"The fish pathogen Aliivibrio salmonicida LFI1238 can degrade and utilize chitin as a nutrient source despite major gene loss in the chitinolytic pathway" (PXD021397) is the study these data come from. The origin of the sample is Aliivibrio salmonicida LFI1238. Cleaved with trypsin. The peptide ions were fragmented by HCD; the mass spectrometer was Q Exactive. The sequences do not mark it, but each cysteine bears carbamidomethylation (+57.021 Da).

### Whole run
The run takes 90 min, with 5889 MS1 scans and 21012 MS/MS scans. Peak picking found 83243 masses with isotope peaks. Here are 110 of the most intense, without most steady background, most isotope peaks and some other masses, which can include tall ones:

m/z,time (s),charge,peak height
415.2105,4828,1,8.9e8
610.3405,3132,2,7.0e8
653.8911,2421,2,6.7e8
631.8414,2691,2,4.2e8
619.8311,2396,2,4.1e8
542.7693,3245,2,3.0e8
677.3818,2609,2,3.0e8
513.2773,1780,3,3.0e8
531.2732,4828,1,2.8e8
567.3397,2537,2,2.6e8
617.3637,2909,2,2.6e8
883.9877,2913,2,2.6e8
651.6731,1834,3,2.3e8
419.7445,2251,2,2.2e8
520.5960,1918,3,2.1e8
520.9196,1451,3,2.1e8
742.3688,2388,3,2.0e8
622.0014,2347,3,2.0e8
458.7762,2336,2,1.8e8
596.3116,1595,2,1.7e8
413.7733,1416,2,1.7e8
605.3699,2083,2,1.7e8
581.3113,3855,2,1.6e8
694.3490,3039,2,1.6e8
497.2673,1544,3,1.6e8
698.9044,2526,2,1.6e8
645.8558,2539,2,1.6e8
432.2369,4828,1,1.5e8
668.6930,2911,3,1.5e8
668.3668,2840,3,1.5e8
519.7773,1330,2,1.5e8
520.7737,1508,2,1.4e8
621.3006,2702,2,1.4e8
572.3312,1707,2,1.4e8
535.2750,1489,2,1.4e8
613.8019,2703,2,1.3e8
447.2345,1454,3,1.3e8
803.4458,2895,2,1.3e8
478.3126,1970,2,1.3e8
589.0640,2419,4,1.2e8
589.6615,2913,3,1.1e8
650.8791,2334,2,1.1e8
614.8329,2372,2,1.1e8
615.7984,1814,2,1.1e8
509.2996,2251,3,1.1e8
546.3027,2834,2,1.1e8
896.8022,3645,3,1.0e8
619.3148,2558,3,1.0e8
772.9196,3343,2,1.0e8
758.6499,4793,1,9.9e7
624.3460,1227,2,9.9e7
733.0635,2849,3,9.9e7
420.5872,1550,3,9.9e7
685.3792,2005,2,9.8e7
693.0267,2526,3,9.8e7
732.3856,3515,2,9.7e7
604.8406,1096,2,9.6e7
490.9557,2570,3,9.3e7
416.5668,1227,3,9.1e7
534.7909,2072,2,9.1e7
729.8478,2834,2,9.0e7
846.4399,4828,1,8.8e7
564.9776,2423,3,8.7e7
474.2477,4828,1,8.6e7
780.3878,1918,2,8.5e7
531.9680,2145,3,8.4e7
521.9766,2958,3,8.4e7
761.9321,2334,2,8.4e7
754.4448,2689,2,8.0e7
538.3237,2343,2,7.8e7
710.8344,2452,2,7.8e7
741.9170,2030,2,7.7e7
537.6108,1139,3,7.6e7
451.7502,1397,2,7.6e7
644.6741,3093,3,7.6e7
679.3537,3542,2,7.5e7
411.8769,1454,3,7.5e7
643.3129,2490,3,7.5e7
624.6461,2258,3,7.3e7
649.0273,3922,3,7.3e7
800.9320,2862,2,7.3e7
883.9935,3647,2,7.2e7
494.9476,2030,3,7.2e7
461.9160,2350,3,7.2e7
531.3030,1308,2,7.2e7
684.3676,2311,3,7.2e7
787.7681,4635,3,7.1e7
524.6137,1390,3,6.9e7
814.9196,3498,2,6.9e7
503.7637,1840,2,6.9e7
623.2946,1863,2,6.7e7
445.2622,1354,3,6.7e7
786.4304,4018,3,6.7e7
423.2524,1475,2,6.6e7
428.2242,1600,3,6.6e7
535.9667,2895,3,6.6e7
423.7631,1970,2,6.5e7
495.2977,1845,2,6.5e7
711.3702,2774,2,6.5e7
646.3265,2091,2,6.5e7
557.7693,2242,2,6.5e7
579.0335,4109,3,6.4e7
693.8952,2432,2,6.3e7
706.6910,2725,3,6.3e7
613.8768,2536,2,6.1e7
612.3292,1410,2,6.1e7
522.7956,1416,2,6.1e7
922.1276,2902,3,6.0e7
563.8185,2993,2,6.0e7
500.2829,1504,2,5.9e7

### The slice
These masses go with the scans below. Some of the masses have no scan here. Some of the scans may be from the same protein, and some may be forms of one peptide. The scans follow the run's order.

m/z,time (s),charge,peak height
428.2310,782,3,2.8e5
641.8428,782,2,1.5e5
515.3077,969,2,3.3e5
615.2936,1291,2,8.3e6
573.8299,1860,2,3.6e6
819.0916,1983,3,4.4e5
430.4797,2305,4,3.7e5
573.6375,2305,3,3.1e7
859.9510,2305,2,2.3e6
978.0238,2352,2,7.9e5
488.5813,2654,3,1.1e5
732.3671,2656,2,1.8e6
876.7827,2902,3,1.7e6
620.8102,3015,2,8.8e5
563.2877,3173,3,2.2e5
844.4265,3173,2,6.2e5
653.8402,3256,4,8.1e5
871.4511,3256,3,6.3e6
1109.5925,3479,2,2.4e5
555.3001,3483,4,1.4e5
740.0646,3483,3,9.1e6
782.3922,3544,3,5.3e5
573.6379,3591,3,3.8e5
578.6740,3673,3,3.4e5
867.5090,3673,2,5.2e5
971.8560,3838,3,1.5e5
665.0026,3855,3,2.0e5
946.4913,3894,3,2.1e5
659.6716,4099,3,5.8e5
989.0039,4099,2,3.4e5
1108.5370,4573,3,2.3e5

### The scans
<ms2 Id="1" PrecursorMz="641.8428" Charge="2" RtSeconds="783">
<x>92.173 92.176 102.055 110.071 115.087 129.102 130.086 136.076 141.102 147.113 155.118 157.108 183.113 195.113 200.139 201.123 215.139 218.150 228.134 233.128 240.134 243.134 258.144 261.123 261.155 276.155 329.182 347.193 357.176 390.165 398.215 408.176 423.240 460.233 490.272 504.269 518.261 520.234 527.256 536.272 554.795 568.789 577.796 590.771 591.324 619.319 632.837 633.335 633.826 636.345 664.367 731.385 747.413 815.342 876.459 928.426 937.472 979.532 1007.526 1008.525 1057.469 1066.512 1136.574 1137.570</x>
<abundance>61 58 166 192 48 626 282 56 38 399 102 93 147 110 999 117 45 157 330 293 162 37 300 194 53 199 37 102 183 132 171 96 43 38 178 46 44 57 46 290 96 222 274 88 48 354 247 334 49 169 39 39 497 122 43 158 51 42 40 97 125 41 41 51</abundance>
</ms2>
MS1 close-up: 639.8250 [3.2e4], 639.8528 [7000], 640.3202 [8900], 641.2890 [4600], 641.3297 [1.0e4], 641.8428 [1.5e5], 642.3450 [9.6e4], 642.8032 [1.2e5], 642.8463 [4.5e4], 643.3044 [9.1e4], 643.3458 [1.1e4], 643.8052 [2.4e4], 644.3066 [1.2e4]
Sequence: RYGIEKPYEK
Estimated confidence: almost certain, 99%
Source protein: Adenylosuccinate lyase (purB, B6EIL0)
Assignments:
m/z 102.055: imm E
m/z 129.102: y1-H2O
m/z 130.086: y1-NH3
m/z 136.076: imm Y
m/z 147.113: y1
m/z 258.144: y2-H2O
m/z 276.155: y2
m/z 390.165: int(PYE)
m/z 490.272: b4
m/z 504.269: b8^2
m/z 518.261: y4-H2O
m/z 536.272: y4
m/z 568.789: b9^2
m/z 591.324: a5
m/z 619.319: b5
m/z 632.837: precursor-H2O^2
m/z 633.335: precursor-NH3^2
m/z 664.367: y5
m/z 747.413: b6
m/z 979.532: a8
m/z 1007.526: b8
m/z 1136.574: b9
m/z 1137.570: b9+i

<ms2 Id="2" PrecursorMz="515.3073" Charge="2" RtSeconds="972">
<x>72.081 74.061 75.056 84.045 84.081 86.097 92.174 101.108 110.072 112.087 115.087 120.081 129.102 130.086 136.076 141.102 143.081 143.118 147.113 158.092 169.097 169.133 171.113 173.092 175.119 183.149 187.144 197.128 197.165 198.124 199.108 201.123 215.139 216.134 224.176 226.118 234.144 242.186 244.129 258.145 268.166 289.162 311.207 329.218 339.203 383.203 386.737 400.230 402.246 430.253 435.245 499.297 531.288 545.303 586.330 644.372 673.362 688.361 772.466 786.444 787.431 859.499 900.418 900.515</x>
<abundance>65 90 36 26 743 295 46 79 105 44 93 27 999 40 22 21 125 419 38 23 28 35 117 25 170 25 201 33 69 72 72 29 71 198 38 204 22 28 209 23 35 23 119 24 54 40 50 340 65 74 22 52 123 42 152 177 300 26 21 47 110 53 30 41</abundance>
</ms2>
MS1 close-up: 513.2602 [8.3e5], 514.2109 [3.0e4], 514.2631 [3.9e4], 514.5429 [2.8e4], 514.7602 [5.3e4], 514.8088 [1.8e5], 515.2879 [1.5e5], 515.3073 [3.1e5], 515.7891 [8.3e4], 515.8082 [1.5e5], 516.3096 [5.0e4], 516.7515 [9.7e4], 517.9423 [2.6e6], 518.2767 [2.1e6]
Sequence: GISKLEINR
Estimated confidence: almost certain, 99%
Source protein: Adenylosuccinate lyase (purB, B6EIL0)
Assignments:
m/z 84.045: imm E-H2O
m/z 84.081: imm K-NH3
m/z 86.097: imm L/I
m/z 101.108: imm K
m/z 112.087: imm R-NH3
m/z 143.118: a2
m/z 158.092: y1-NH3
m/z 171.113: b2
m/z 175.119: y1
m/z 258.145: b3
m/z 289.162: y2
m/z 311.207: int(ISK-H2O)
m/z 329.218: int(ISK)
m/z 386.737: y6^2
m/z 402.246: y3
m/z 430.253: y7^2
m/z 531.288: y4
m/z 644.372: y5
m/z 772.466: y6
m/z 859.499: y7
Probably mixed in: AATLSSVPAGR/2 at m/z 515.29, with b2 143.081, b3 244.129, y4 400.230, y5 499.297, y6 586.330, y7 673.362, y8 786.444

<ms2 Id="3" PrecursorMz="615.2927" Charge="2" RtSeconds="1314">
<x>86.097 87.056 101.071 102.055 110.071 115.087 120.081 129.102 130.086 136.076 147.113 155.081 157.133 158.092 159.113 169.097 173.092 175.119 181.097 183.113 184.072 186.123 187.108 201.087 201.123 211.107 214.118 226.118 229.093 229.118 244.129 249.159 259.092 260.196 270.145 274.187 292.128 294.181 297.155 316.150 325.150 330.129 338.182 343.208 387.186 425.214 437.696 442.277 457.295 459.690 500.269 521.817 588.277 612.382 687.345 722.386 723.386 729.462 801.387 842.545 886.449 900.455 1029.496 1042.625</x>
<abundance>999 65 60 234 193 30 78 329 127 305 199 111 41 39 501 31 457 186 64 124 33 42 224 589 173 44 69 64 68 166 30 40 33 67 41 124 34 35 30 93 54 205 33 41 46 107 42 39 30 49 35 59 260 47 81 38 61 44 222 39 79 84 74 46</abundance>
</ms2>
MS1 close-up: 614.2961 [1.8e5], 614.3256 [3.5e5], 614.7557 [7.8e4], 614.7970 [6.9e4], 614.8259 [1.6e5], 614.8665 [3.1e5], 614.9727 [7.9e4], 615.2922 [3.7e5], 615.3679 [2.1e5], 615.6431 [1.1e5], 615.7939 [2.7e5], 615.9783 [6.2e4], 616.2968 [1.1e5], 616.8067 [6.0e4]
Sequence: unassigned
Some peaks fit a peptide that may have been co-isolated: SVEALKNNLLK/2 at m/z 614.87, with y1 147.113, b2 187.108, y2 260.196, b3 316.150, b4 387.186, b5 500.269, y6 729.462, y7 842.545, y9 1042.625

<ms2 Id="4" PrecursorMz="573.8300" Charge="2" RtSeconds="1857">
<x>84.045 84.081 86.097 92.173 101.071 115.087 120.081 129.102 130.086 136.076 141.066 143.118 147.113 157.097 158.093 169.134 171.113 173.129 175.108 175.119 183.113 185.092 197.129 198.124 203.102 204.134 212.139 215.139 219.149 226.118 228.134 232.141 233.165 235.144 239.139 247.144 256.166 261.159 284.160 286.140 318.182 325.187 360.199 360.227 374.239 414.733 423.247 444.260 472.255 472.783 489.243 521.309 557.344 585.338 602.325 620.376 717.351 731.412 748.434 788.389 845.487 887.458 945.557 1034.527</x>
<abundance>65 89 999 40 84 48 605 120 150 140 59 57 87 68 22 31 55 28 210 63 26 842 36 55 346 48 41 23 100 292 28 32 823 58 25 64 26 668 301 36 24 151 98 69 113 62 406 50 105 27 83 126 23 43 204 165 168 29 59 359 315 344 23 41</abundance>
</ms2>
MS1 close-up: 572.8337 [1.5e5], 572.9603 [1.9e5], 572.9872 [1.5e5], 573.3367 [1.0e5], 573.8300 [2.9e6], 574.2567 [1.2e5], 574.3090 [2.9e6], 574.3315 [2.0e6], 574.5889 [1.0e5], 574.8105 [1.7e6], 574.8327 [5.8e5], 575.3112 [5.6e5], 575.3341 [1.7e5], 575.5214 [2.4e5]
Sequence: TTVPQVFIGGK
Estimated confidence: almost certain, 99%
Source protein: Hybrid peroxiredoxin (Thioredoxin reductase) (VSAL_I2713, B6EM34)
Assignments:
m/z 84.045: imm Q-NH3
m/z 84.081: imm K-NH3
m/z 86.097: imm L/I
m/z 101.071: imm Q
m/z 120.081: imm F
m/z 129.102: y1-H2O
m/z 130.086: y1-NH3
m/z 143.118: int(IG-CO)
m/z 147.113: y1
m/z 169.134: int(VP-CO)
m/z 171.113: int(IG)
m/z 175.108: a2
m/z 185.092: b2-H2O
m/z 197.129: int(VP)
m/z 198.124: int(PQ-CO)
m/z 203.102: b2
m/z 204.134: y2
m/z 219.149: int(VF-CO)
m/z 226.118: int(PQ)
m/z 228.134: int(QV)
m/z 247.144: int(VF)
m/z 284.160: b3-H2O
m/z 318.182: int(FIG)
m/z 325.187: int(VPQ)
m/z 374.239: y4
m/z 414.733: y8-NH3^2
m/z 423.247: y8^2
m/z 472.255: int(PQVF)
m/z 472.783: y9^2
m/z 521.309: y5
m/z 585.338: int(PQVFI)
m/z 620.376: y6
m/z 731.412: y7-NH3
m/z 748.434: y7
m/z 845.487: y8
Probably mixed in: IFVADLEQGR/2 at m/z 574.31, with y1 175.119, y2 232.141, b2 261.159, y3 360.199, b3 360.227, y4 489.243, y5 602.325, y6 717.351, y7 788.389, y8 887.458, y9 1034.527

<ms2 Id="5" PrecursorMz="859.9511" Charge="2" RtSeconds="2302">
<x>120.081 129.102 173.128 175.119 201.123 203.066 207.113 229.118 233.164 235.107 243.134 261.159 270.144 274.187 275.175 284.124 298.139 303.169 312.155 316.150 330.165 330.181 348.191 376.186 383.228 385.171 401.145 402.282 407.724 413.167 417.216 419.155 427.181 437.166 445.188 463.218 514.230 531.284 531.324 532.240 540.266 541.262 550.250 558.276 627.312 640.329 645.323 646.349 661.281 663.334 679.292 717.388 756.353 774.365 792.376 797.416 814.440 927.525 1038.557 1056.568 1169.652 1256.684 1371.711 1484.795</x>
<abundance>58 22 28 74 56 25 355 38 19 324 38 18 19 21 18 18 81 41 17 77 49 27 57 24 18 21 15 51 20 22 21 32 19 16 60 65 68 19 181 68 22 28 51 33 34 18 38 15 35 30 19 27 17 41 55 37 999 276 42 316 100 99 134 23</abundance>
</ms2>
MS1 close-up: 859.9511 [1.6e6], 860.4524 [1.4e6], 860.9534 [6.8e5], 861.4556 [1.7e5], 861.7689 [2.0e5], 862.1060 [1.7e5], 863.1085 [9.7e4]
Sequence: SFIDSLEIPADEKVR
Estimated confidence: almost certain, 99%
Source protein: Adenylosuccinate lyase (purB, B6EIL0)
Assignments:
m/z 120.081: imm F
m/z 173.128: int(SL-CO)
m/z 175.119: y1
m/z 201.123: int(SL)
m/z 203.066: int(DS)
m/z 207.113: a2
m/z 229.118: int(ID)
m/z 233.164: int(FI-CO)
m/z 235.107: b2
m/z 243.134: int(LE)
m/z 261.159: int(FI)
m/z 274.187: y2
m/z 284.124: int(PAD)
m/z 298.139: int(IDS-H2O)
m/z 312.155: int(SLE-H2O)
m/z 316.150: int(IDS)
m/z 330.165: int(SLE)
m/z 330.181: b3-H2O
m/z 348.191: b3
m/z 376.186: int(FID)
m/z 402.282: y3
m/z 407.724: y7^2
m/z 413.167: int(PADE)
m/z 463.218: b4
m/z 531.324: y4
m/z 532.240: b5-H2O
m/z 541.262: int(PADEK)
m/z 550.250: b5
m/z 640.329: int(PADEKV)
m/z 645.323: b6-H2O
m/z 646.349: y5
m/z 663.334: b6
m/z 717.388: y6
m/z 774.365: b7-H2O
m/z 792.376: b7
m/z 797.416: y7-NH3
m/z 814.440: y7
m/z 927.525: y8
m/z 1038.557: y9-H2O
m/z 1056.568: y9
m/z 1169.652: y10
m/z 1256.684: y11
m/z 1371.711: y12
m/z 1484.795: y13

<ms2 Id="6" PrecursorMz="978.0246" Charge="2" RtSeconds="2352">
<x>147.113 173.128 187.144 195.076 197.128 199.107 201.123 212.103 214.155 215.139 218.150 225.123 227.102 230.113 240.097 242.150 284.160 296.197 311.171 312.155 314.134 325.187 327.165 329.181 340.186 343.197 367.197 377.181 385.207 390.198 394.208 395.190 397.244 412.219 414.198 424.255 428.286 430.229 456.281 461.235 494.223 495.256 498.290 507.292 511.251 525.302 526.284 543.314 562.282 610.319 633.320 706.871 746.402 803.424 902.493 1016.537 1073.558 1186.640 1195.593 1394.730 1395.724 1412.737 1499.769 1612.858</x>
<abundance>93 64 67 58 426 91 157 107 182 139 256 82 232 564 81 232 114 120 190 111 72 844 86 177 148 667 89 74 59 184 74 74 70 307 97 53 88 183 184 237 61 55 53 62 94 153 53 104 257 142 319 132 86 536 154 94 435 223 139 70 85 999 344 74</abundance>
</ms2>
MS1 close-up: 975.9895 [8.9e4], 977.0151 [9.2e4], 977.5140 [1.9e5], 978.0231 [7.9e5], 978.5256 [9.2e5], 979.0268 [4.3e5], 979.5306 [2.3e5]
Sequence: ITQLSPELGNVGLATAGDAK
Estimated confidence: almost certain, 99%
Source protein: Acetylglutamate kinase (argB, B6EMN7)
Assignments:
m/z 147.113: y1
m/z 187.144: a2
m/z 197.128: b2-H2O
m/z 199.107: int(PE-CO)
m/z 201.123: y2-NH3
m/z 212.103: int(TQ-H2O)
m/z 214.155: int(QL-CO)
m/z 215.139: b2
m/z 218.150: y2
m/z 227.102: int(PE)
m/z 230.113: int(TQ)
m/z 242.150: int(QL)
m/z 311.171: int(QLS-H2O)
m/z 314.134: int(SPE)
m/z 325.187: b3-H2O
m/z 329.181: int(QLS)
m/z 340.186: int(PEL)
m/z 343.197: b3
m/z 390.198: y4
m/z 414.198: int(ELGN)
m/z 428.286: a4
m/z 430.229: int(TQLS)
m/z 456.281: b4
m/z 461.235: y5
m/z 511.251: int(PELGN)
m/z 525.302: b5-H2O
m/z 526.284: b5-NH3
m/z 543.314: b5
m/z 562.282: y6
m/z 610.319: int(PELGNV)
m/z 633.320: y7
m/z 706.871: y15^2
m/z 746.402: y8
m/z 803.424: y9
m/z 902.493: y10
m/z 1016.537: y11
m/z 1073.558: y12
m/z 1186.640: y13
m/z 1394.730: y15-H2O
m/z 1395.724: y15-H2O+i
m/z 1412.737: y15
m/z 1499.769: y16
m/z 1612.858: y17

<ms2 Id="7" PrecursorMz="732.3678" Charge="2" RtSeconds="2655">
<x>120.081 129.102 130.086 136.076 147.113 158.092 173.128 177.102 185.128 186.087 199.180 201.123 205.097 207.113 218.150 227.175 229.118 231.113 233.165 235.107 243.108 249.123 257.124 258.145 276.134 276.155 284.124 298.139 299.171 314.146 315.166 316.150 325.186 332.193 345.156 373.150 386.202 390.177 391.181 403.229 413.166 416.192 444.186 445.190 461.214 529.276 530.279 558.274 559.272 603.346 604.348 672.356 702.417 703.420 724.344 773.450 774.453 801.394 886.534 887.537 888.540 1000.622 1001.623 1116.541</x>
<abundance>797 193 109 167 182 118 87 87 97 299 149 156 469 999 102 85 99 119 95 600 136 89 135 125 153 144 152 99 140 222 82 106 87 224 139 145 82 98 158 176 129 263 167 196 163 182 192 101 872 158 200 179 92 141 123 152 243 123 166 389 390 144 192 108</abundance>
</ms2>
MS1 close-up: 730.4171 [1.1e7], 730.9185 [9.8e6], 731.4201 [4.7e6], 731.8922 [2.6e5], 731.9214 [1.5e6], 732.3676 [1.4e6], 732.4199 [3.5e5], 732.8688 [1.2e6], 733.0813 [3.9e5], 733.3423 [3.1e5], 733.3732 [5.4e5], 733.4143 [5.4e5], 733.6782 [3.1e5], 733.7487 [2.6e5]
Relative to scan 5, this peptide measures about 255.17 Da lighter. Recurring here: that scan's b2. Shifted by that mass: scan 5's y3 to 147.113 (y1 here), y4 to 276.155 (y2 here), y5 to 391.181 (y3 here), y7 to 559.272 (y5 here), y8 to 672.356 (y6 here).
Sequence: SFIDSLEIPADEK
Estimated confidence: almost certain, 99%
Source protein: Adenylosuccinate lyase (purB, B6EIL0)
Assignments:
m/z 120.081: imm F
m/z 129.102: y1-H2O
m/z 130.086: y1-NH3
m/z 147.113: y1
m/z 207.113: a2
m/z 235.107: b2
m/z 258.145: y2-H2O
m/z 276.155: y2
m/z 284.124: int(PAD)
m/z 298.139: int(IDS-H2O)
m/z 316.150: int(IDS)
m/z 391.181: y3
m/z 413.166: int(PADE)
m/z 445.190: y4-NH3
m/z 559.272: y5
m/z 672.356: y6
m/z 801.394: y7
m/z 1116.541: y10

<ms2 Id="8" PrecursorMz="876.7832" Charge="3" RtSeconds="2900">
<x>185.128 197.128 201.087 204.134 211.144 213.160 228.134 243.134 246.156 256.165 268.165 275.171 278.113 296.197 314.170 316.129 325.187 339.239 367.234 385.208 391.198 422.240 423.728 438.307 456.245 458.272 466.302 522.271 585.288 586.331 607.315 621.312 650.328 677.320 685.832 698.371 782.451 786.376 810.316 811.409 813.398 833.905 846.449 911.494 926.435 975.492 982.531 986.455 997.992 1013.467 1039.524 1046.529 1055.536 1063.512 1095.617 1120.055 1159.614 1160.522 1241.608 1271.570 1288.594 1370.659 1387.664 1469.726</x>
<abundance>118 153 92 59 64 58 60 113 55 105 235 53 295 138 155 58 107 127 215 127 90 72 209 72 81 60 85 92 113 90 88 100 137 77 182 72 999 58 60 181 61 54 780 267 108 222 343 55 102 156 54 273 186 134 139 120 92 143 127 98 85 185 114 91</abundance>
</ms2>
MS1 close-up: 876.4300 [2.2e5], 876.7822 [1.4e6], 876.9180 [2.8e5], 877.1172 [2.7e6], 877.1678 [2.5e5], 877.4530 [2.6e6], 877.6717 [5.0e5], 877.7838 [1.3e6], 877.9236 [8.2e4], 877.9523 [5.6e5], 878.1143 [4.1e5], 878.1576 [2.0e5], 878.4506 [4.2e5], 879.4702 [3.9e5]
Sequence: AALEAELDKNWEVLAEPVQTVM[Oxidation]R
Estimated confidence: almost certain, 99%
Source protein: Adenylosuccinate lyase (purB, B6EIL0)
Assignments:
m/z 256.165: b3
m/z 314.170: int(ALE)
m/z 325.187: int(PVQ)
m/z 385.208: b4
m/z 423.728: y7^2
m/z 456.245: b5
m/z 458.272: y4-CH4SO
m/z 522.271: y4
m/z 585.288: b6
m/z 586.331: y5-CH4SO
m/z 621.312: b11^2
m/z 650.328: y5
m/z 677.320: b12-NH3^2
m/z 685.832: b12^2
m/z 698.371: b7
m/z 782.451: y7-CH4SO
m/z 813.398: b8
m/z 846.449: y7
m/z 911.494: y8-CH4SO
m/z 975.492: y8
m/z 982.531: y9-CH4SO
m/z 1046.529: y9
m/z 1055.536: b10
m/z 1095.617: y10-CH4SO
m/z 1159.614: y10
m/z 1241.608: b11
m/z 1370.659: b12
m/z 1469.726: b13

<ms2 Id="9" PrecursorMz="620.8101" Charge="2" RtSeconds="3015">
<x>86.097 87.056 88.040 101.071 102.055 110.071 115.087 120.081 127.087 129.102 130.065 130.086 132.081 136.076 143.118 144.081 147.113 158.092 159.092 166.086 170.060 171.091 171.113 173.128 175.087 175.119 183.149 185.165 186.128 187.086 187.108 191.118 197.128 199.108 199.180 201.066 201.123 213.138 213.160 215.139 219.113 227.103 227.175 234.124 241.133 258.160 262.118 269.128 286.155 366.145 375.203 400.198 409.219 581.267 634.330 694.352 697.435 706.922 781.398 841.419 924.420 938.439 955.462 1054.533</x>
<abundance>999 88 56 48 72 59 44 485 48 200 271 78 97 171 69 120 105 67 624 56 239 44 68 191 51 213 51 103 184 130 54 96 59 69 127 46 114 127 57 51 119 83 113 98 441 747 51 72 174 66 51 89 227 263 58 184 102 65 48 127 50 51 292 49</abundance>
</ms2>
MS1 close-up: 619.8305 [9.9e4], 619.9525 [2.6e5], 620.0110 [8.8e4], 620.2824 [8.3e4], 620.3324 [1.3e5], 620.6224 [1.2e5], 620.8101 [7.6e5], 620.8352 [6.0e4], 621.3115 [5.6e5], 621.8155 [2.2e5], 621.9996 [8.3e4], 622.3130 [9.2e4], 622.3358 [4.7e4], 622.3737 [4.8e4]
Sequence: WVNFLGDFSR
Estimated confidence: almost certain, 99%
Source protein: Phospholipase D (VSAL_I2081, B6EI29)
Assignments:
m/z 86.097: imm L/I
m/z 87.056: imm N
m/z 88.040: imm D
m/z 120.081: imm F
m/z 143.118: int(LG-CO)
m/z 158.092: y1-NH3
m/z 159.092: imm W
m/z 171.113: int(LG)
m/z 175.119: y1
m/z 234.124: int(NF-CO)
m/z 258.160: a2
m/z 262.118: int(NF)
m/z 286.155: b2
m/z 375.203: int(NFL)
m/z 400.198: b3
m/z 409.219: y3
m/z 581.267: y5
m/z 694.352: y6
m/z 841.419: y7
m/z 938.439: y8-NH3
m/z 955.462: y8
m/z 1054.533: y9

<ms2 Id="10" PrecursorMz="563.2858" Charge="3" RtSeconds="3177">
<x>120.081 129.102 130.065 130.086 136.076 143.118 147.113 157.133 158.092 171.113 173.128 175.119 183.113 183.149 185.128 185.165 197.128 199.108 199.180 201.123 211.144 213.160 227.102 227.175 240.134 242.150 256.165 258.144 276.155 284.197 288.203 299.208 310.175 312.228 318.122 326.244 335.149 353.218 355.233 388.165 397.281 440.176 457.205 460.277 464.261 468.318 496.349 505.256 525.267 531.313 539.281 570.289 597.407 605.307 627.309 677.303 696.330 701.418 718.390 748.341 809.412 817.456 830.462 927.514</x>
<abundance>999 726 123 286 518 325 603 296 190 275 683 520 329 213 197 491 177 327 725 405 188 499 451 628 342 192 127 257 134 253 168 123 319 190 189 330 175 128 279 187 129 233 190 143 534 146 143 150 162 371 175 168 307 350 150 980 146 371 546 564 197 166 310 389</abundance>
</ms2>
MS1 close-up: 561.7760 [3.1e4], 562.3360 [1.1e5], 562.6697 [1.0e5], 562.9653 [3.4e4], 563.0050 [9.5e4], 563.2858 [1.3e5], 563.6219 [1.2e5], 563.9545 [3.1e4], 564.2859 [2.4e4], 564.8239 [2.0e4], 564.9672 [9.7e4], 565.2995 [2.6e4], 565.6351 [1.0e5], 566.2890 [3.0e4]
Sequence: N[Deamidated]GVNAIGLSLADGGLCR
Estimated confidence: highly likely, 90%
Alternative assignments: NGVN[Deamidated]AIGLSLADGGLCR [less likely, 5%]
The site of the modification is ambiguous.
Source protein: Acetylglutamate kinase (argB, B6EMN7)
Assignments (top candidate):
m/z 158.092: y1-NH3
m/z 175.119: y1
m/z 318.122: y2-NH3
m/z 335.149: y2
m/z 440.176: b5-NH3
m/z 457.205: b5
m/z 505.256: y4
m/z 570.289: b6
m/z 627.309: b7
m/z 677.303: y6
m/z 748.341: y7
m/z 809.412: b9-H2O

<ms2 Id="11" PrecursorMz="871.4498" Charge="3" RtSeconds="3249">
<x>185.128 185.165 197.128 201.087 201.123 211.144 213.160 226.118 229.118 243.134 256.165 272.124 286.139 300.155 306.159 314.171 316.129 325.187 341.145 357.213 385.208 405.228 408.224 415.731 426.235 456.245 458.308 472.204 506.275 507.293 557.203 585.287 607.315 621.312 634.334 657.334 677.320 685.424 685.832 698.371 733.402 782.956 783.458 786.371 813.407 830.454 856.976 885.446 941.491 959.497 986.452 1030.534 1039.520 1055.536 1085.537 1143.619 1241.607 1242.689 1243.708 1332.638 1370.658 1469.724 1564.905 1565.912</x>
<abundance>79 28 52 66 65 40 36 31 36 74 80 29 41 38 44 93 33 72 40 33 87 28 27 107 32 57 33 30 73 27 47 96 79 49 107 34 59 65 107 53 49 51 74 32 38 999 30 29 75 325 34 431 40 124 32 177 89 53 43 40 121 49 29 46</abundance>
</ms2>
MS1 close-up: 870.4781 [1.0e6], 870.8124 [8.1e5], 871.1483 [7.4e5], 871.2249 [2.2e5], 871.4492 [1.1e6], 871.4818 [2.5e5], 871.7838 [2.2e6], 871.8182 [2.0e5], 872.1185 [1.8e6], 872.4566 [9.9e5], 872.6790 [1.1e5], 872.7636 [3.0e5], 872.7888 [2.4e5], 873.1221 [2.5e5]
Relative to scan 8, this peptide measures about 16.00 Da lighter. The peaks in common include scan 8's b6, b7, b10, b11, b11^2, b12, b12^2 and b13. Moved by the same mass, divided by the ion's charge: scan 8's y4 to 506.275, y5 to 634.334, y7 to 830.454, y7^2 to 415.731, y8 to 959.497.
Sequence: AALEAELDKNWEVLAEPVQTVMR
Estimated confidence: almost certain, 99%
Source protein: Adenylosuccinate lyase (purB, B6EIL0)
Assignments:
m/z 185.128: int(AL)
m/z 185.165: int(VL-CO)
m/z 197.128: int(PV)
m/z 201.087: int(EA)
m/z 201.123: int(TV)
m/z 213.160: int(VL)
m/z 229.118: int(LD)
m/z 243.134: int(LE)
m/z 256.165: b3
m/z 306.159: y2
m/z 314.171: int(ALE)
m/z 316.129: int(WE)
m/z 325.187: int(PVQ)
m/z 357.213: a4
m/z 385.208: b4
m/z 405.228: y3
m/z 415.731: y7^2
m/z 426.235: int(PVQT)
m/z 456.245: b5
m/z 506.275: y4
m/z 585.287: b6
m/z 621.312: b11^2
m/z 634.334: y5
m/z 677.320: b12-NH3^2
m/z 685.832: b12^2
m/z 698.371: b7
m/z 733.402: y6
m/z 830.454: y7
m/z 941.491: b9
m/z 959.497: y8
m/z 1030.534: y9
m/z 1055.536: b10
m/z 1143.619: y10
m/z 1241.607: b11
m/z 1242.689: y11
m/z 1370.658: b12
m/z 1469.724: b13

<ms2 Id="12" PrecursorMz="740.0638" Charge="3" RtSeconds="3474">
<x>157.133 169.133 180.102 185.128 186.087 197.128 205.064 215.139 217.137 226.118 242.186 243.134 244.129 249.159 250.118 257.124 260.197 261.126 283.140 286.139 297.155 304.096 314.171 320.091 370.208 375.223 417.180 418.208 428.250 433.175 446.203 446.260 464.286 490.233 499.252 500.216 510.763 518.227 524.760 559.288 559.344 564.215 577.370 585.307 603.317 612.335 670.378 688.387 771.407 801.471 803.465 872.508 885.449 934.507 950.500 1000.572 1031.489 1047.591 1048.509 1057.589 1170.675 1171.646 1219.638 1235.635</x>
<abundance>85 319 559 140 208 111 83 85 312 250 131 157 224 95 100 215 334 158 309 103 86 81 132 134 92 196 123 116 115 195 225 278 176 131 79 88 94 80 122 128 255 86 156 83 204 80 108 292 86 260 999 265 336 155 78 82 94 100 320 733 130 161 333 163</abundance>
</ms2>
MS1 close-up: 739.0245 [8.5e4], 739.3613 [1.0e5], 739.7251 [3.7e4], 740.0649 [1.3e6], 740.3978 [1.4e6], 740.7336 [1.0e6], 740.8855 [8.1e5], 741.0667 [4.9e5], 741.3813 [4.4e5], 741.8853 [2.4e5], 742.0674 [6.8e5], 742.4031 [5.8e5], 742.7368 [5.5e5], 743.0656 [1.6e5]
Sequence: LKEMTPANYIGQAIELADKL
Estimated confidence: almost certain, 99%
Source protein: Adenylosuccinate lyase (purB, B6EIL0)
Assignments:
m/z 242.186: b2
m/z 257.124: int(GQA)
m/z 260.197: y2
m/z 283.140: int(PAN)
m/z 314.171: int(AIE)
m/z 370.208: int(IGQA)
m/z 375.223: y3
m/z 428.250: y4-H2O
m/z 446.203: int(PANY)
m/z 446.260: y4
m/z 490.233: int(KEMT)
m/z 524.760: b9^2
m/z 559.288: int(PANYI)
m/z 559.344: y5
m/z 585.307: b5-H2O
m/z 603.317: b5
m/z 670.378: y6-H2O
m/z 688.387: y6
m/z 771.407: b7
m/z 801.471: y7
m/z 872.508: y8
m/z 885.449: b8
m/z 1000.572: y9
m/z 1031.489: b9-NH3
m/z 1048.509: b9
m/z 1057.589: y10
m/z 1170.675: y11
Probably mixed in: IM[Oxidation]GDLMPELGFLK/2 at m/z 740.38, with b2 261.126, b4 433.175, y4 464.286, y5 577.370, y7 803.465, y8 934.507, y9 1047.591, y11 1219.638

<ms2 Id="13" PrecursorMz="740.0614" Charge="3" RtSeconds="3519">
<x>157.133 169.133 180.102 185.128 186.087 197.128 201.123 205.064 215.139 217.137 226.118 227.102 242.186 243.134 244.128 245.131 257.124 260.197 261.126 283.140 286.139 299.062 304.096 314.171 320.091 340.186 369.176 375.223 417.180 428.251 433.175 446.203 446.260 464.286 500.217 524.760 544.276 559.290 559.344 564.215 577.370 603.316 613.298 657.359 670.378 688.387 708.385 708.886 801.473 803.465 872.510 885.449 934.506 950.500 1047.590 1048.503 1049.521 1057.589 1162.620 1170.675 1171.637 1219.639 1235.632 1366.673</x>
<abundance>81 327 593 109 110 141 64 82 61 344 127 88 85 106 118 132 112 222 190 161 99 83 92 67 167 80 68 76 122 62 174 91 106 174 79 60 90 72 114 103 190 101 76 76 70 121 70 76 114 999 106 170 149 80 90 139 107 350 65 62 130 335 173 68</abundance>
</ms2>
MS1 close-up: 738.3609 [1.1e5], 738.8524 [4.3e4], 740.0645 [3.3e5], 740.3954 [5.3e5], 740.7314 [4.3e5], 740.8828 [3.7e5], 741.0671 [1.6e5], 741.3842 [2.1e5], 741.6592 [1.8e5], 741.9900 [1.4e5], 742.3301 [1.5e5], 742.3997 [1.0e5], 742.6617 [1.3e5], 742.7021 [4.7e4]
Same precursor as scan 12. The peaks in common include that scan's y3, y4, y5, y6, y7, y8, y10 and y11.
Sequence: LKEMTPANYIGQAIELADKL
Estimated confidence: almost certain, 99%
Source protein: Adenylosuccinate lyase (purB, B6EIL0)
Assignments:
m/z 242.186: b2
m/z 257.124: int(GQA)
m/z 260.197: y2
m/z 283.140: int(PAN)
m/z 314.171: int(AIE)
m/z 375.223: y3
m/z 428.251: y4-H2O
m/z 446.203: int(PANY)
m/z 446.260: y4
m/z 524.760: b9^2
m/z 559.290: int(PANYI)
m/z 559.344: y5
m/z 603.316: b5
m/z 670.378: y6-H2O
m/z 688.387: y6
m/z 801.473: y7
m/z 872.510: y8
m/z 885.449: b8
m/z 1048.503: b9
m/z 1057.589: y10
m/z 1170.675: y11

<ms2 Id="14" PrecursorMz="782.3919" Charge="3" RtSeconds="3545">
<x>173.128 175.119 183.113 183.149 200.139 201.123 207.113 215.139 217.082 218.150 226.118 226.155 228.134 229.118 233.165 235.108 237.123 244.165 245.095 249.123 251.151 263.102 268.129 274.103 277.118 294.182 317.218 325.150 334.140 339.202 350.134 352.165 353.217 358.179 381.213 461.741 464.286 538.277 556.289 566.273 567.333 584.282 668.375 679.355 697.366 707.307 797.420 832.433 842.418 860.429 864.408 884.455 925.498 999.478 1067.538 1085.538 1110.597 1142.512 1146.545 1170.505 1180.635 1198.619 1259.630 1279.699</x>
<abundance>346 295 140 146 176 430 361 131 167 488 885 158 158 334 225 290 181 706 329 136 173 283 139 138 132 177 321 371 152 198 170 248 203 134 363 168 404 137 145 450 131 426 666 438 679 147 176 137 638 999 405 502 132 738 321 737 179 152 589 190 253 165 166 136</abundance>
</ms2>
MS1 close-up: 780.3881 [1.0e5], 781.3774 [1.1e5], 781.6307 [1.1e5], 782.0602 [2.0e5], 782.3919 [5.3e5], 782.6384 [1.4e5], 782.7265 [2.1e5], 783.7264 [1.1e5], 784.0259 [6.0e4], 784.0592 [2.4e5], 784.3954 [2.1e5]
Sequence: EGFLHIYPQIFDSEGFFVAK with an M+1 precursor
Estimated confidence: almost certain, 99%
Source protein: Ribosomal RNA small subunit methyltransferase F (rsmF, B6ELC0)
Assignments:
m/z 200.139: y2-H2O
m/z 201.123: y2-NH3
m/z 217.082: int(SE)
m/z 218.150: y2
m/z 226.118: int(PQ)
m/z 235.108: int(FD-CO)
m/z 251.151: int(LH)
m/z 263.102: int(FD)
m/z 274.103: int(SEG)
m/z 317.218: y3
m/z 334.140: b3
m/z 339.202: int(PQI)
m/z 350.134: int(FDS)
m/z 352.165: int(GFF)
m/z 464.286: y4
m/z 556.289: a5
m/z 566.273: b5-H2O
m/z 584.282: b5
m/z 668.375: y6
m/z 679.355: b6-H2O
m/z 697.366: b6
m/z 797.420: y7
m/z 832.433: a7
m/z 842.418: b7-H2O
m/z 860.429: b7
m/z 884.455: y8
m/z 999.478: y9
m/z 1067.538: b9-H2O
m/z 1085.538: b9
m/z 1146.545: y10
m/z 1198.619: b10
m/z 1259.630: y11

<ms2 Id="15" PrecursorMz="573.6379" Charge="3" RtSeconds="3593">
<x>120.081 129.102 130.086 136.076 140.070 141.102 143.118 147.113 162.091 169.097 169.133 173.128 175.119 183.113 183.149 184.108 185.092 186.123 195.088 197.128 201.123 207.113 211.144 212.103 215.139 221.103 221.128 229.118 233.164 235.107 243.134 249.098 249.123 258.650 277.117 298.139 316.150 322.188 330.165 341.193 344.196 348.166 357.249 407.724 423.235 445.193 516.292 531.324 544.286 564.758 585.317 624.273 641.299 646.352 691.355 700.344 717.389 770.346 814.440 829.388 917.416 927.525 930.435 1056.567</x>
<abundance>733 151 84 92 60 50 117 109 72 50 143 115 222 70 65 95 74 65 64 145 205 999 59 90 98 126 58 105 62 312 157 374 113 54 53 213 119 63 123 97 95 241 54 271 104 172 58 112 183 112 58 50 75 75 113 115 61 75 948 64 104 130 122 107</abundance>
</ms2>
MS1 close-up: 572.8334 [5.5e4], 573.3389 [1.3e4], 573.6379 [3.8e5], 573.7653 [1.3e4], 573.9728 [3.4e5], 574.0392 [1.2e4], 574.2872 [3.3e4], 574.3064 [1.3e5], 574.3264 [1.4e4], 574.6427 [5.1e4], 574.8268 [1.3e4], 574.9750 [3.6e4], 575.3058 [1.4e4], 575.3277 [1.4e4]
Same neutral mass as scan 5, at another charge, but 22 min later. Shared peaks include scan 5's y1, y4, y5, y6, y7, y7^2, y8 and y9.
Sequence: SFIDSLEIPADEKVR
Estimated confidence: almost certain, 99%
Source protein: Adenylosuccinate lyase (purB, B6EIL0)
Assignments:
m/z 120.081: imm F
m/z 141.102: int(PA-CO)
m/z 169.097: int(PA)
m/z 173.128: int(SL-CO)
m/z 175.119: y1
m/z 183.113: int(SL-H2O)
m/z 183.149: int(IP-CO)
m/z 201.123: int(SL)
m/z 207.113: a2
m/z 211.144: int(IP)
m/z 215.139: int(LE-CO)
m/z 229.118: int(ID)
m/z 235.107: b2
m/z 243.134: int(LE)
m/z 298.139: int(IDS-H2O)
m/z 316.150: int(IDS)
m/z 330.165: int(SLE)
m/z 407.724: y7^2
m/z 445.193: int(DSLE)
m/z 531.324: y4
m/z 646.352: y5
m/z 717.389: y6
m/z 814.440: y7
m/z 927.525: y8
m/z 1056.567: y9

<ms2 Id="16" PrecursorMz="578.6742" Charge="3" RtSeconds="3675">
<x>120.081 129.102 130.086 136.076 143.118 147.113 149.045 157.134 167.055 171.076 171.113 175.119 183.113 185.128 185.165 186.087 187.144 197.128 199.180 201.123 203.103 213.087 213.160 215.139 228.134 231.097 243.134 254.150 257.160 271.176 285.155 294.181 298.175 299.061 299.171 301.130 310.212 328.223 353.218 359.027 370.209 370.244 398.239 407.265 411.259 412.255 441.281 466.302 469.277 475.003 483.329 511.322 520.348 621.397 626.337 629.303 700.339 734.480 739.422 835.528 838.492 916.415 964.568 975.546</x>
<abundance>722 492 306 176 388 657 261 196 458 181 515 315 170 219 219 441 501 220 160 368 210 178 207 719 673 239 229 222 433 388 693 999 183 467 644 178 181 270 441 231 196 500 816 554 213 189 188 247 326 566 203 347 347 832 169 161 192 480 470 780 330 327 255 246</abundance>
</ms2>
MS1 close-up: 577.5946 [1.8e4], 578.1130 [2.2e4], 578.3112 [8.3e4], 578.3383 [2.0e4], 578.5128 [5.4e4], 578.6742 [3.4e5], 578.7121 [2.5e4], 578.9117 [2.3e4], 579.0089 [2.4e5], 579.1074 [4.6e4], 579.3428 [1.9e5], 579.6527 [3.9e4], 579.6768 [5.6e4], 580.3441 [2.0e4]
Sequence: LGGAVLASTETLTLLFK
Estimated confidence: almost certain, 99%
Source protein: Acetylglutamate kinase (argB, B6EMN7)
Assignments:
m/z 120.081: imm F
m/z 129.102: y1-H2O
m/z 130.086: y1-NH3
m/z 143.118: a2
m/z 147.113: y1
m/z 171.113: b2
m/z 186.087: int(GGA)
m/z 228.134: b3
m/z 271.176: a4
m/z 285.155: int(GGAV)
m/z 294.181: y2
m/z 299.171: b4
m/z 310.212: int(LTL-H2O)
m/z 328.223: int(LTL)
m/z 370.244: a5
m/z 398.239: b5
m/z 407.265: y3
m/z 483.329: a6
m/z 511.322: b6
m/z 520.348: y4
m/z 621.397: y5
m/z 734.480: y6
m/z 835.528: y7
m/z 964.568: y8

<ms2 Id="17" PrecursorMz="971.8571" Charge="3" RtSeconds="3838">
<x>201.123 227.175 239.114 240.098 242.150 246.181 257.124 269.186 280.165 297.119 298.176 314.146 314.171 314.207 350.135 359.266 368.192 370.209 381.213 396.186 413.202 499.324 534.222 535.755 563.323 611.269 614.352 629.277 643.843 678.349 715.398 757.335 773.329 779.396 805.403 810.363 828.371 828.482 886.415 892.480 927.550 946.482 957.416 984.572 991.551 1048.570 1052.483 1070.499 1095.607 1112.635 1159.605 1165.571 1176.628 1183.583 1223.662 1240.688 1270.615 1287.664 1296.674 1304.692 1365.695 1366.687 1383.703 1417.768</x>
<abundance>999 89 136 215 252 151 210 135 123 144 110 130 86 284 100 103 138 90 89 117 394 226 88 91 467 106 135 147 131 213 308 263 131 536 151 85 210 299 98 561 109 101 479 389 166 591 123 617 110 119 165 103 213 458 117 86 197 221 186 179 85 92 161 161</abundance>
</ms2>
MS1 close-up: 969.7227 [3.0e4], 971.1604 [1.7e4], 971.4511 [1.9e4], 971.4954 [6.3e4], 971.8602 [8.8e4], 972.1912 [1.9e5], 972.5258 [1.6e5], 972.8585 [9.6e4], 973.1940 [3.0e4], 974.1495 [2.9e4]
Sequence: SLIPSLDSEQAELLIQQGVITDGM[Oxidation]IVK
Estimated confidence: almost certain, 99%
Source protein: Acetylglutamate kinase (argB, B6EMN7)
Assignments:
m/z 201.123: b2
m/z 227.175: int(LI)
m/z 242.150: int(IQ)
m/z 246.181: y2
m/z 257.124: int(QQ)
m/z 280.165: int(IPS-H2O)
m/z 298.176: int(IPS)
m/z 314.146: int(QQG)
m/z 314.171: int(AEL)
m/z 314.207: b3
m/z 359.266: y3
m/z 370.209: int(IQQ)
m/z 413.202: int(PSLD)
m/z 499.324: y5-CH4SO
m/z 563.323: y5
m/z 614.352: y6-CH4SO
m/z 629.277: int(PSLDSE)
m/z 643.843: y12-H2O^2
m/z 678.349: y6
m/z 715.398: y7-CH4SO
m/z 779.396: y7
m/z 828.482: y8-CH4SO
m/z 892.480: y8
m/z 927.550: y9-CH4SO
m/z 984.572: y10-CH4SO
m/z 991.551: y9
m/z 1048.570: y10
m/z 1112.635: y11-CH4SO
m/z 1159.605: y11-NH3
m/z 1176.628: y11
m/z 1240.688: y12-CH4SO
m/z 1270.615: b12
m/z 1287.664: y12-NH3
m/z 1304.692: y12
m/z 1365.695: b13-H2O
m/z 1366.687: b13-H2O+i
m/z 1383.703: b13
m/z 1417.768: y13

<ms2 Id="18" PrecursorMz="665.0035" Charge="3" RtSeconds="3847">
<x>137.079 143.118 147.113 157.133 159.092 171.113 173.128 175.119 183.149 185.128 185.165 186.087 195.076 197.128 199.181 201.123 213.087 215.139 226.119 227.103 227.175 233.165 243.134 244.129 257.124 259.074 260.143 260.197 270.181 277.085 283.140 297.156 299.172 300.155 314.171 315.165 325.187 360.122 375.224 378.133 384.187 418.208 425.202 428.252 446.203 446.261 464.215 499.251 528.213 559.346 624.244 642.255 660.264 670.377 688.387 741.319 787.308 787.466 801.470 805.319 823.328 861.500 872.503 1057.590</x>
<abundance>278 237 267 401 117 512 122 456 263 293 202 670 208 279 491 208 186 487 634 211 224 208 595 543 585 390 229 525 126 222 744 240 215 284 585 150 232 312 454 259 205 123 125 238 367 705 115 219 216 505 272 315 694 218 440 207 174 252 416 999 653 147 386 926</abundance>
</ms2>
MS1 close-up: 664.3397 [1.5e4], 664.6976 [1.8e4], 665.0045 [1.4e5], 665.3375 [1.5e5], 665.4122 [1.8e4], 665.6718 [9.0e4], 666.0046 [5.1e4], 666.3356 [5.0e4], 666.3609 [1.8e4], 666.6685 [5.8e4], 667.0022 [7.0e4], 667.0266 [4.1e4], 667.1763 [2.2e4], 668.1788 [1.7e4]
Relative to scan 13, this peptide measures about 225.17 Da lighter. Shared peaks include that scan's y2, y3, y4, y5, y6, y7, y8 and y10. Shifted by that mass: that scan's b5 to 378.133 (b3 here), b8 to 660.264 (b6 here), b9 to 823.328 (b7 here).
Sequence: EM[Oxidation]TPANYIGQAIELADKL
Estimated confidence: almost certain, 99%
Source protein: Adenylosuccinate lyase (purB, B6EIL0)
Assignments:
m/z 213.087: b2-CH4SO
m/z 257.124: int(GQA)
m/z 259.074: b2-H2O
m/z 260.197: y2
m/z 277.085: b2
m/z 283.140: int(PAN)
m/z 299.172: int(IGQ)
m/z 300.155: int(LAD)
m/z 314.171: int(AIE)
m/z 315.165: int(ADK)
m/z 360.122: b3-H2O
m/z 375.224: y3
m/z 378.133: b3
m/z 384.187: int(TPAN)
m/z 428.252: y4-H2O
m/z 446.203: int(PANY)
m/z 446.261: y4
m/z 528.213: b5-H2O
m/z 559.346: y5
m/z 642.255: b6-H2O
m/z 660.264: b6
m/z 670.377: y6-H2O
m/z 688.387: y6
m/z 801.470: y7
m/z 805.319: b7-H2O
m/z 823.328: b7
m/z 872.503: y8
m/z 1057.590: y10

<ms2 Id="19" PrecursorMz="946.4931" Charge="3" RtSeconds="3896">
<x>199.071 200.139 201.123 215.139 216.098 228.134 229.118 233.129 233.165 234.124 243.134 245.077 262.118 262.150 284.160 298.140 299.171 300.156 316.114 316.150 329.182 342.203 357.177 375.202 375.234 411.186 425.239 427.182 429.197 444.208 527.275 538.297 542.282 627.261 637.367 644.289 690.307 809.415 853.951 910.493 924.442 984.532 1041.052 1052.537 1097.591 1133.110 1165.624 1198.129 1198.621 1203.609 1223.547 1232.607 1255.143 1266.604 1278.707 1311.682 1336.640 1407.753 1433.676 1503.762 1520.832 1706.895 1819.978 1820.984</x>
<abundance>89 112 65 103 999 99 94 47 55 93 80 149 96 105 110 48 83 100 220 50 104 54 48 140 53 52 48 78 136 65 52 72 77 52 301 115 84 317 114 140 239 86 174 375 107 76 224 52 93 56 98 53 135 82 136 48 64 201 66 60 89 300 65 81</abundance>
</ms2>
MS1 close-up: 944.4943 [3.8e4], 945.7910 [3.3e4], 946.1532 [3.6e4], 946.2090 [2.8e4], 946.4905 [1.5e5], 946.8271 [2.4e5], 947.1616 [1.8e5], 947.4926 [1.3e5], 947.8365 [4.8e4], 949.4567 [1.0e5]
Sequence: TNIDEAINFIGEIELIKDGDVYISR
Estimated confidence: almost certain, 99%
Source protein: HTH cro/C1-type domain-containing protein (VSAL_II0362, B6EQY6)
Assignments:
m/z 199.071: b2-NH3
m/z 200.139: int(NI-CO)
m/z 201.123: int(IS)
m/z 215.139: int(EI-CO)
m/z 216.098: b2
m/z 228.134: int(NI)
m/z 229.118: int(ID)
m/z 234.124: int(NF-CO)
m/z 243.134: int(EI)
m/z 245.077: int(DE)
m/z 262.118: int(NF)
m/z 262.150: y2
m/z 299.171: int(AIN)
m/z 300.156: int(IGE)
m/z 316.114: int(DEA)
m/z 329.182: b3
m/z 375.202: int(INF)
m/z 375.234: y3
m/z 427.182: b4-NH3
m/z 429.197: int(IDEA)
m/z 444.208: b4
m/z 538.297: y4
m/z 627.261: b6-NH3
m/z 637.367: y5
m/z 644.289: b6
m/z 809.415: y7
m/z 853.951: y15^2
m/z 910.493: y16^2
m/z 924.442: y8
m/z 1041.052: y18^2
m/z 1052.537: y9
m/z 1097.591: y19^2
m/z 1133.110: y20^2
m/z 1165.624: y10
m/z 1255.143: y22^2
m/z 1278.707: y11
m/z 1311.682: y23^2
m/z 1407.753: y12
m/z 1520.832: y13
m/z 1706.895: y15
m/z 1819.978: y16
m/z 1820.984: y16+i

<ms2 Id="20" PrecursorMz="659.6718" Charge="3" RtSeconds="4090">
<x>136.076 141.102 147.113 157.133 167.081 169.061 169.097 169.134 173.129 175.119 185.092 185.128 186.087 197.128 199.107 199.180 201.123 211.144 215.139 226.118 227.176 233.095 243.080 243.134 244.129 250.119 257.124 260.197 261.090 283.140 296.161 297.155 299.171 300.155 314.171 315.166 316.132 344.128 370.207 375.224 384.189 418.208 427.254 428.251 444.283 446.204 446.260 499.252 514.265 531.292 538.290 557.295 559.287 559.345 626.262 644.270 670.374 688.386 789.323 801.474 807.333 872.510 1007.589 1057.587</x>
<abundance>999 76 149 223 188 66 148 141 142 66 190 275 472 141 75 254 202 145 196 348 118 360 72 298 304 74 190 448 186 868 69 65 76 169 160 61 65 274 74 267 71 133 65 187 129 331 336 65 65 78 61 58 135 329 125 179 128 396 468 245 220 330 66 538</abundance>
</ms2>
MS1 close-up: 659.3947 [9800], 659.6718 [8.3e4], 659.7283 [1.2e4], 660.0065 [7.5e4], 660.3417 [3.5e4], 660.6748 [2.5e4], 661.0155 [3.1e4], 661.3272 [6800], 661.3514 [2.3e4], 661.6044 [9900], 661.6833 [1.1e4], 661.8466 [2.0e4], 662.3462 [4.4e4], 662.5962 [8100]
Compared with scan 18, this peptide measures about 16.00 Da lighter. Shared peaks include scan 18's y2, y3, y4, y5, y6, y7, y8 and y10. Shifted by that mass: scan 18's b2 to 261.090, b6 to 644.270, b7 to 807.333.
Sequence: EMTPANYIGQAIELADKL
Estimated confidence: almost certain, 99%
Source protein: Adenylosuccinate lyase (purB, B6EIL0)
Assignments:
m/z 136.076: imm Y
m/z 141.102: int(PA-CO)
m/z 157.133: int(AI-CO)
m/z 169.097: int(PA)
m/z 185.128: int(AI)
m/z 186.087: int(AN)
m/z 199.107: int(TP)
m/z 215.139: int(IE-CO)
m/z 233.095: a2
m/z 243.080: b2-H2O
m/z 243.134: int(IE)
m/z 244.129: int(DK)
m/z 257.124: int(GQA)
m/z 260.197: y2
m/z 261.090: b2
m/z 283.140: int(PAN)
m/z 296.161: int(AIE-H2O)
m/z 299.171: int(IGQ)
m/z 300.155: int(LAD)
m/z 314.171: int(AIE)
m/z 315.166: int(ADK)
m/z 344.128: b3-H2O
m/z 370.207: int(IGQA)
m/z 375.224: y3
m/z 384.189: int(TPAN)
m/z 427.254: int(AIEL)
m/z 428.251: y4-H2O
m/z 446.204: int(PANY)
m/z 446.260: y4
m/z 559.287: int(PANYI)
m/z 559.345: y5
m/z 626.262: b6-H2O
m/z 644.270: b6
m/z 670.374: y6-H2O
m/z 688.386: y6
m/z 789.323: b7-H2O
m/z 801.474: y7
m/z 807.333: b7
m/z 872.510: y8
m/z 1057.587: y10

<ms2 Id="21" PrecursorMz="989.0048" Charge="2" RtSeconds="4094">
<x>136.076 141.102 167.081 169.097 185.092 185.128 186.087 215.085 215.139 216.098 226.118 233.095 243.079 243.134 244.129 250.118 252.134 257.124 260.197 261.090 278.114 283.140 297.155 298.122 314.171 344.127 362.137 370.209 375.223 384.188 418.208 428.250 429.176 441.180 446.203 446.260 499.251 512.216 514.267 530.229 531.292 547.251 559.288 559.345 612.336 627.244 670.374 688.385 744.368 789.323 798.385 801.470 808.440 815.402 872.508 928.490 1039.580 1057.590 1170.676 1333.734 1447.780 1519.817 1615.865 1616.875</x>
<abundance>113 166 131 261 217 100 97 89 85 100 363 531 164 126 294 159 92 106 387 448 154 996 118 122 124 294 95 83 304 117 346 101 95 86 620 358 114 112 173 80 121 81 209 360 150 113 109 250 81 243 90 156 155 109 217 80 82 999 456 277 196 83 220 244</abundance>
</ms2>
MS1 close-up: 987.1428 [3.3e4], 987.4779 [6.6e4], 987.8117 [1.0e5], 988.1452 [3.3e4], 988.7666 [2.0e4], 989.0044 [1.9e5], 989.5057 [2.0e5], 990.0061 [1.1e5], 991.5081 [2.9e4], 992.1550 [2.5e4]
The same neutral mass as scan 20, at another charge and at about the same time. Shared peaks include that scan's y2, y3, y4, y5, y6, y7, y8 and y10.
Sequence: EMTPANYIGQAIELADKL
Estimated confidence: almost certain, 99%
Source protein: Adenylosuccinate lyase (purB, B6EIL0)
Assignments:
m/z 136.076: imm Y
m/z 141.102: int(PA-CO)
m/z 169.097: int(PA)
m/z 185.128: int(AI)
m/z 186.087: int(AN)
m/z 215.139: int(IE-CO)
m/z 233.095: a2
m/z 243.079: b2-H2O
m/z 243.134: int(IE)
m/z 244.129: int(DK)
m/z 250.118: int(NY-CO)
m/z 257.124: int(GQA)
m/z 260.197: y2
m/z 261.090: b2
m/z 278.114: int(NY)
m/z 283.140: int(PAN)
m/z 314.171: int(AIE)
m/z 344.127: b3-H2O
m/z 362.137: b3
m/z 370.209: int(IGQA)
m/z 375.223: y3
m/z 384.188: int(TPAN)
m/z 428.250: y4-H2O
m/z 441.180: b4-H2O
m/z 446.203: int(PANY)
m/z 446.260: y4
m/z 512.216: b5-H2O
m/z 530.229: b5
m/z 559.288: int(PANYI)
m/z 559.345: y5
m/z 627.244: b6-NH3
m/z 670.374: y6-H2O
m/z 688.385: y6
m/z 789.323: b7-H2O
m/z 801.470: y7
m/z 808.440: y15^2
m/z 872.508: y8
m/z 1039.580: y10-H2O
m/z 1057.590: y10
m/z 1170.676: y11
m/z 1333.734: y12
m/z 1447.780: y13
m/z 1615.865: y15
m/z 1616.875: y15+i

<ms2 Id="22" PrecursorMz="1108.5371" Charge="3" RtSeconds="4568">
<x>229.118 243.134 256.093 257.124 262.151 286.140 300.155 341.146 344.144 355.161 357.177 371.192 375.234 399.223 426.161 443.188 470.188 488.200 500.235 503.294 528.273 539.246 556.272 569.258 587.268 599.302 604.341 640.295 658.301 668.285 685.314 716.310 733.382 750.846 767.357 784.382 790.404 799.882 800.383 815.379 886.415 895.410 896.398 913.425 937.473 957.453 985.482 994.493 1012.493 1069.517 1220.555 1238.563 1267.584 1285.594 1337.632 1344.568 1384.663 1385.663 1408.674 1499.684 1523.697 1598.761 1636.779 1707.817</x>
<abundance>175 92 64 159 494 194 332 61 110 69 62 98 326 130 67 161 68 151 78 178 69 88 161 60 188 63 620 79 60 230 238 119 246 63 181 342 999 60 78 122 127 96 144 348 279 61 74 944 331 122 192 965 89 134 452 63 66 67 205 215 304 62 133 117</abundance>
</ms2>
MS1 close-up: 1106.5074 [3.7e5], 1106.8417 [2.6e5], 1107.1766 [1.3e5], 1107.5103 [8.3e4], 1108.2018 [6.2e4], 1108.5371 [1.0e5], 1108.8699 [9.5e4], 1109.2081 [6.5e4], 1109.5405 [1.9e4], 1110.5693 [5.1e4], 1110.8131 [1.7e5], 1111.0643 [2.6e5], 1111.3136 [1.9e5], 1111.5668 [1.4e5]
Sequence: not identified

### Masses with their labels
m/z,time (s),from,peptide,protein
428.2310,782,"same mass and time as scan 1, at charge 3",RYGIEKPYEK,purB
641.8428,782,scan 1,RYGIEKPYEK,purB
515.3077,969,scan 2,GISKLEINR,purB
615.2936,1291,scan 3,not assigned,-
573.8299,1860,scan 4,TTVPQVFIGGK,Hybrid peroxiredoxin (Thioredoxin reductase) (B6EM34)
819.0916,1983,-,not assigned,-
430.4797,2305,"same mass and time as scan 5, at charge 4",SFIDSLEIPADEKVR,purB
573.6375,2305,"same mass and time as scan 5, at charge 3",SFIDSLEIPADEKVR,purB
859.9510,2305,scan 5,SFIDSLEIPADEKVR,purB
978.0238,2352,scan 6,ITQLSPELGNVGLATAGDAK,argB
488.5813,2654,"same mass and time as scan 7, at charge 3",SFIDSLEIPADEK,purB
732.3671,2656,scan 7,SFIDSLEIPADEK,purB
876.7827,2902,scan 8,AALEAELDKNWEVLAEPVQTVM[Oxidation]R,purB
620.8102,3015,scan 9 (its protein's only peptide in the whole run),WVNFLGDFSR,Phospholipase D (B6EI29) (rests on one peptide)
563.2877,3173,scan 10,N[Deamidated]GVNAIGLSLADGGLCR (site uncertain),argB
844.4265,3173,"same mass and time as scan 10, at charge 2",N[Deamidated]GVNAIGLSLADGGLCR (site uncertain),argB
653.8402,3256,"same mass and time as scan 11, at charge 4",AALEAELDKNWEVLAEPVQTVMR,purB
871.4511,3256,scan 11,AALEAELDKNWEVLAEPVQTVMR,purB
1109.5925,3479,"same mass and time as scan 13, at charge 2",LKEMTPANYIGQAIELADKL,purB
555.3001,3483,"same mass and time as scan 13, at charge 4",LKEMTPANYIGQAIELADKL,purB
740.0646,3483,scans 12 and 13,LKEMTPANYIGQAIELADKL,purB
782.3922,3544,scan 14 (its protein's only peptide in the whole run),EGFLHIYPQIFDSEGFFVAK with an M+1 precursor,rsmF (rests on one peptide)
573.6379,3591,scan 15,SFIDSLEIPADEKVR,purB
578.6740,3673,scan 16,LGGAVLASTETLTLLFK,argB
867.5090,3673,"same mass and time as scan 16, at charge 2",LGGAVLASTETLTLLFK,argB
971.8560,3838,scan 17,SLIPSLDSEQAELLIQQGVITDGM[Oxidation]IVK,argB
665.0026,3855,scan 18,EM[Oxidation]TPANYIGQAIELADKL,purB
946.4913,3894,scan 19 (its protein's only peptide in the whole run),TNIDEAINFIGEIELIKDGDVYISR,HTH cro/C1-type domain-containing protein (B6EQY6) (rests on one peptide)
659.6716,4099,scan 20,EMTPANYIGQAIELADKL,purB
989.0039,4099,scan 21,EMTPANYIGQAIELADKL,purB
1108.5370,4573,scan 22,not assigned,-

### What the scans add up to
- Scans 1, 2, 5, 7, 8, 11, 12, 13, 15, 18, 20 and 21: 7 peptides of Adenylosuccinate lyase (purB, B6EIL0). These scans cover residues 364-405 and 422-456 of its 456 residues.
- Scans 6, 10, 16 and 17: 4 peptides of Acetylglutamate kinase (argB, B6EMN7). These scans cover residues 14-30, 100-136 and 196-222 of its 263 residues.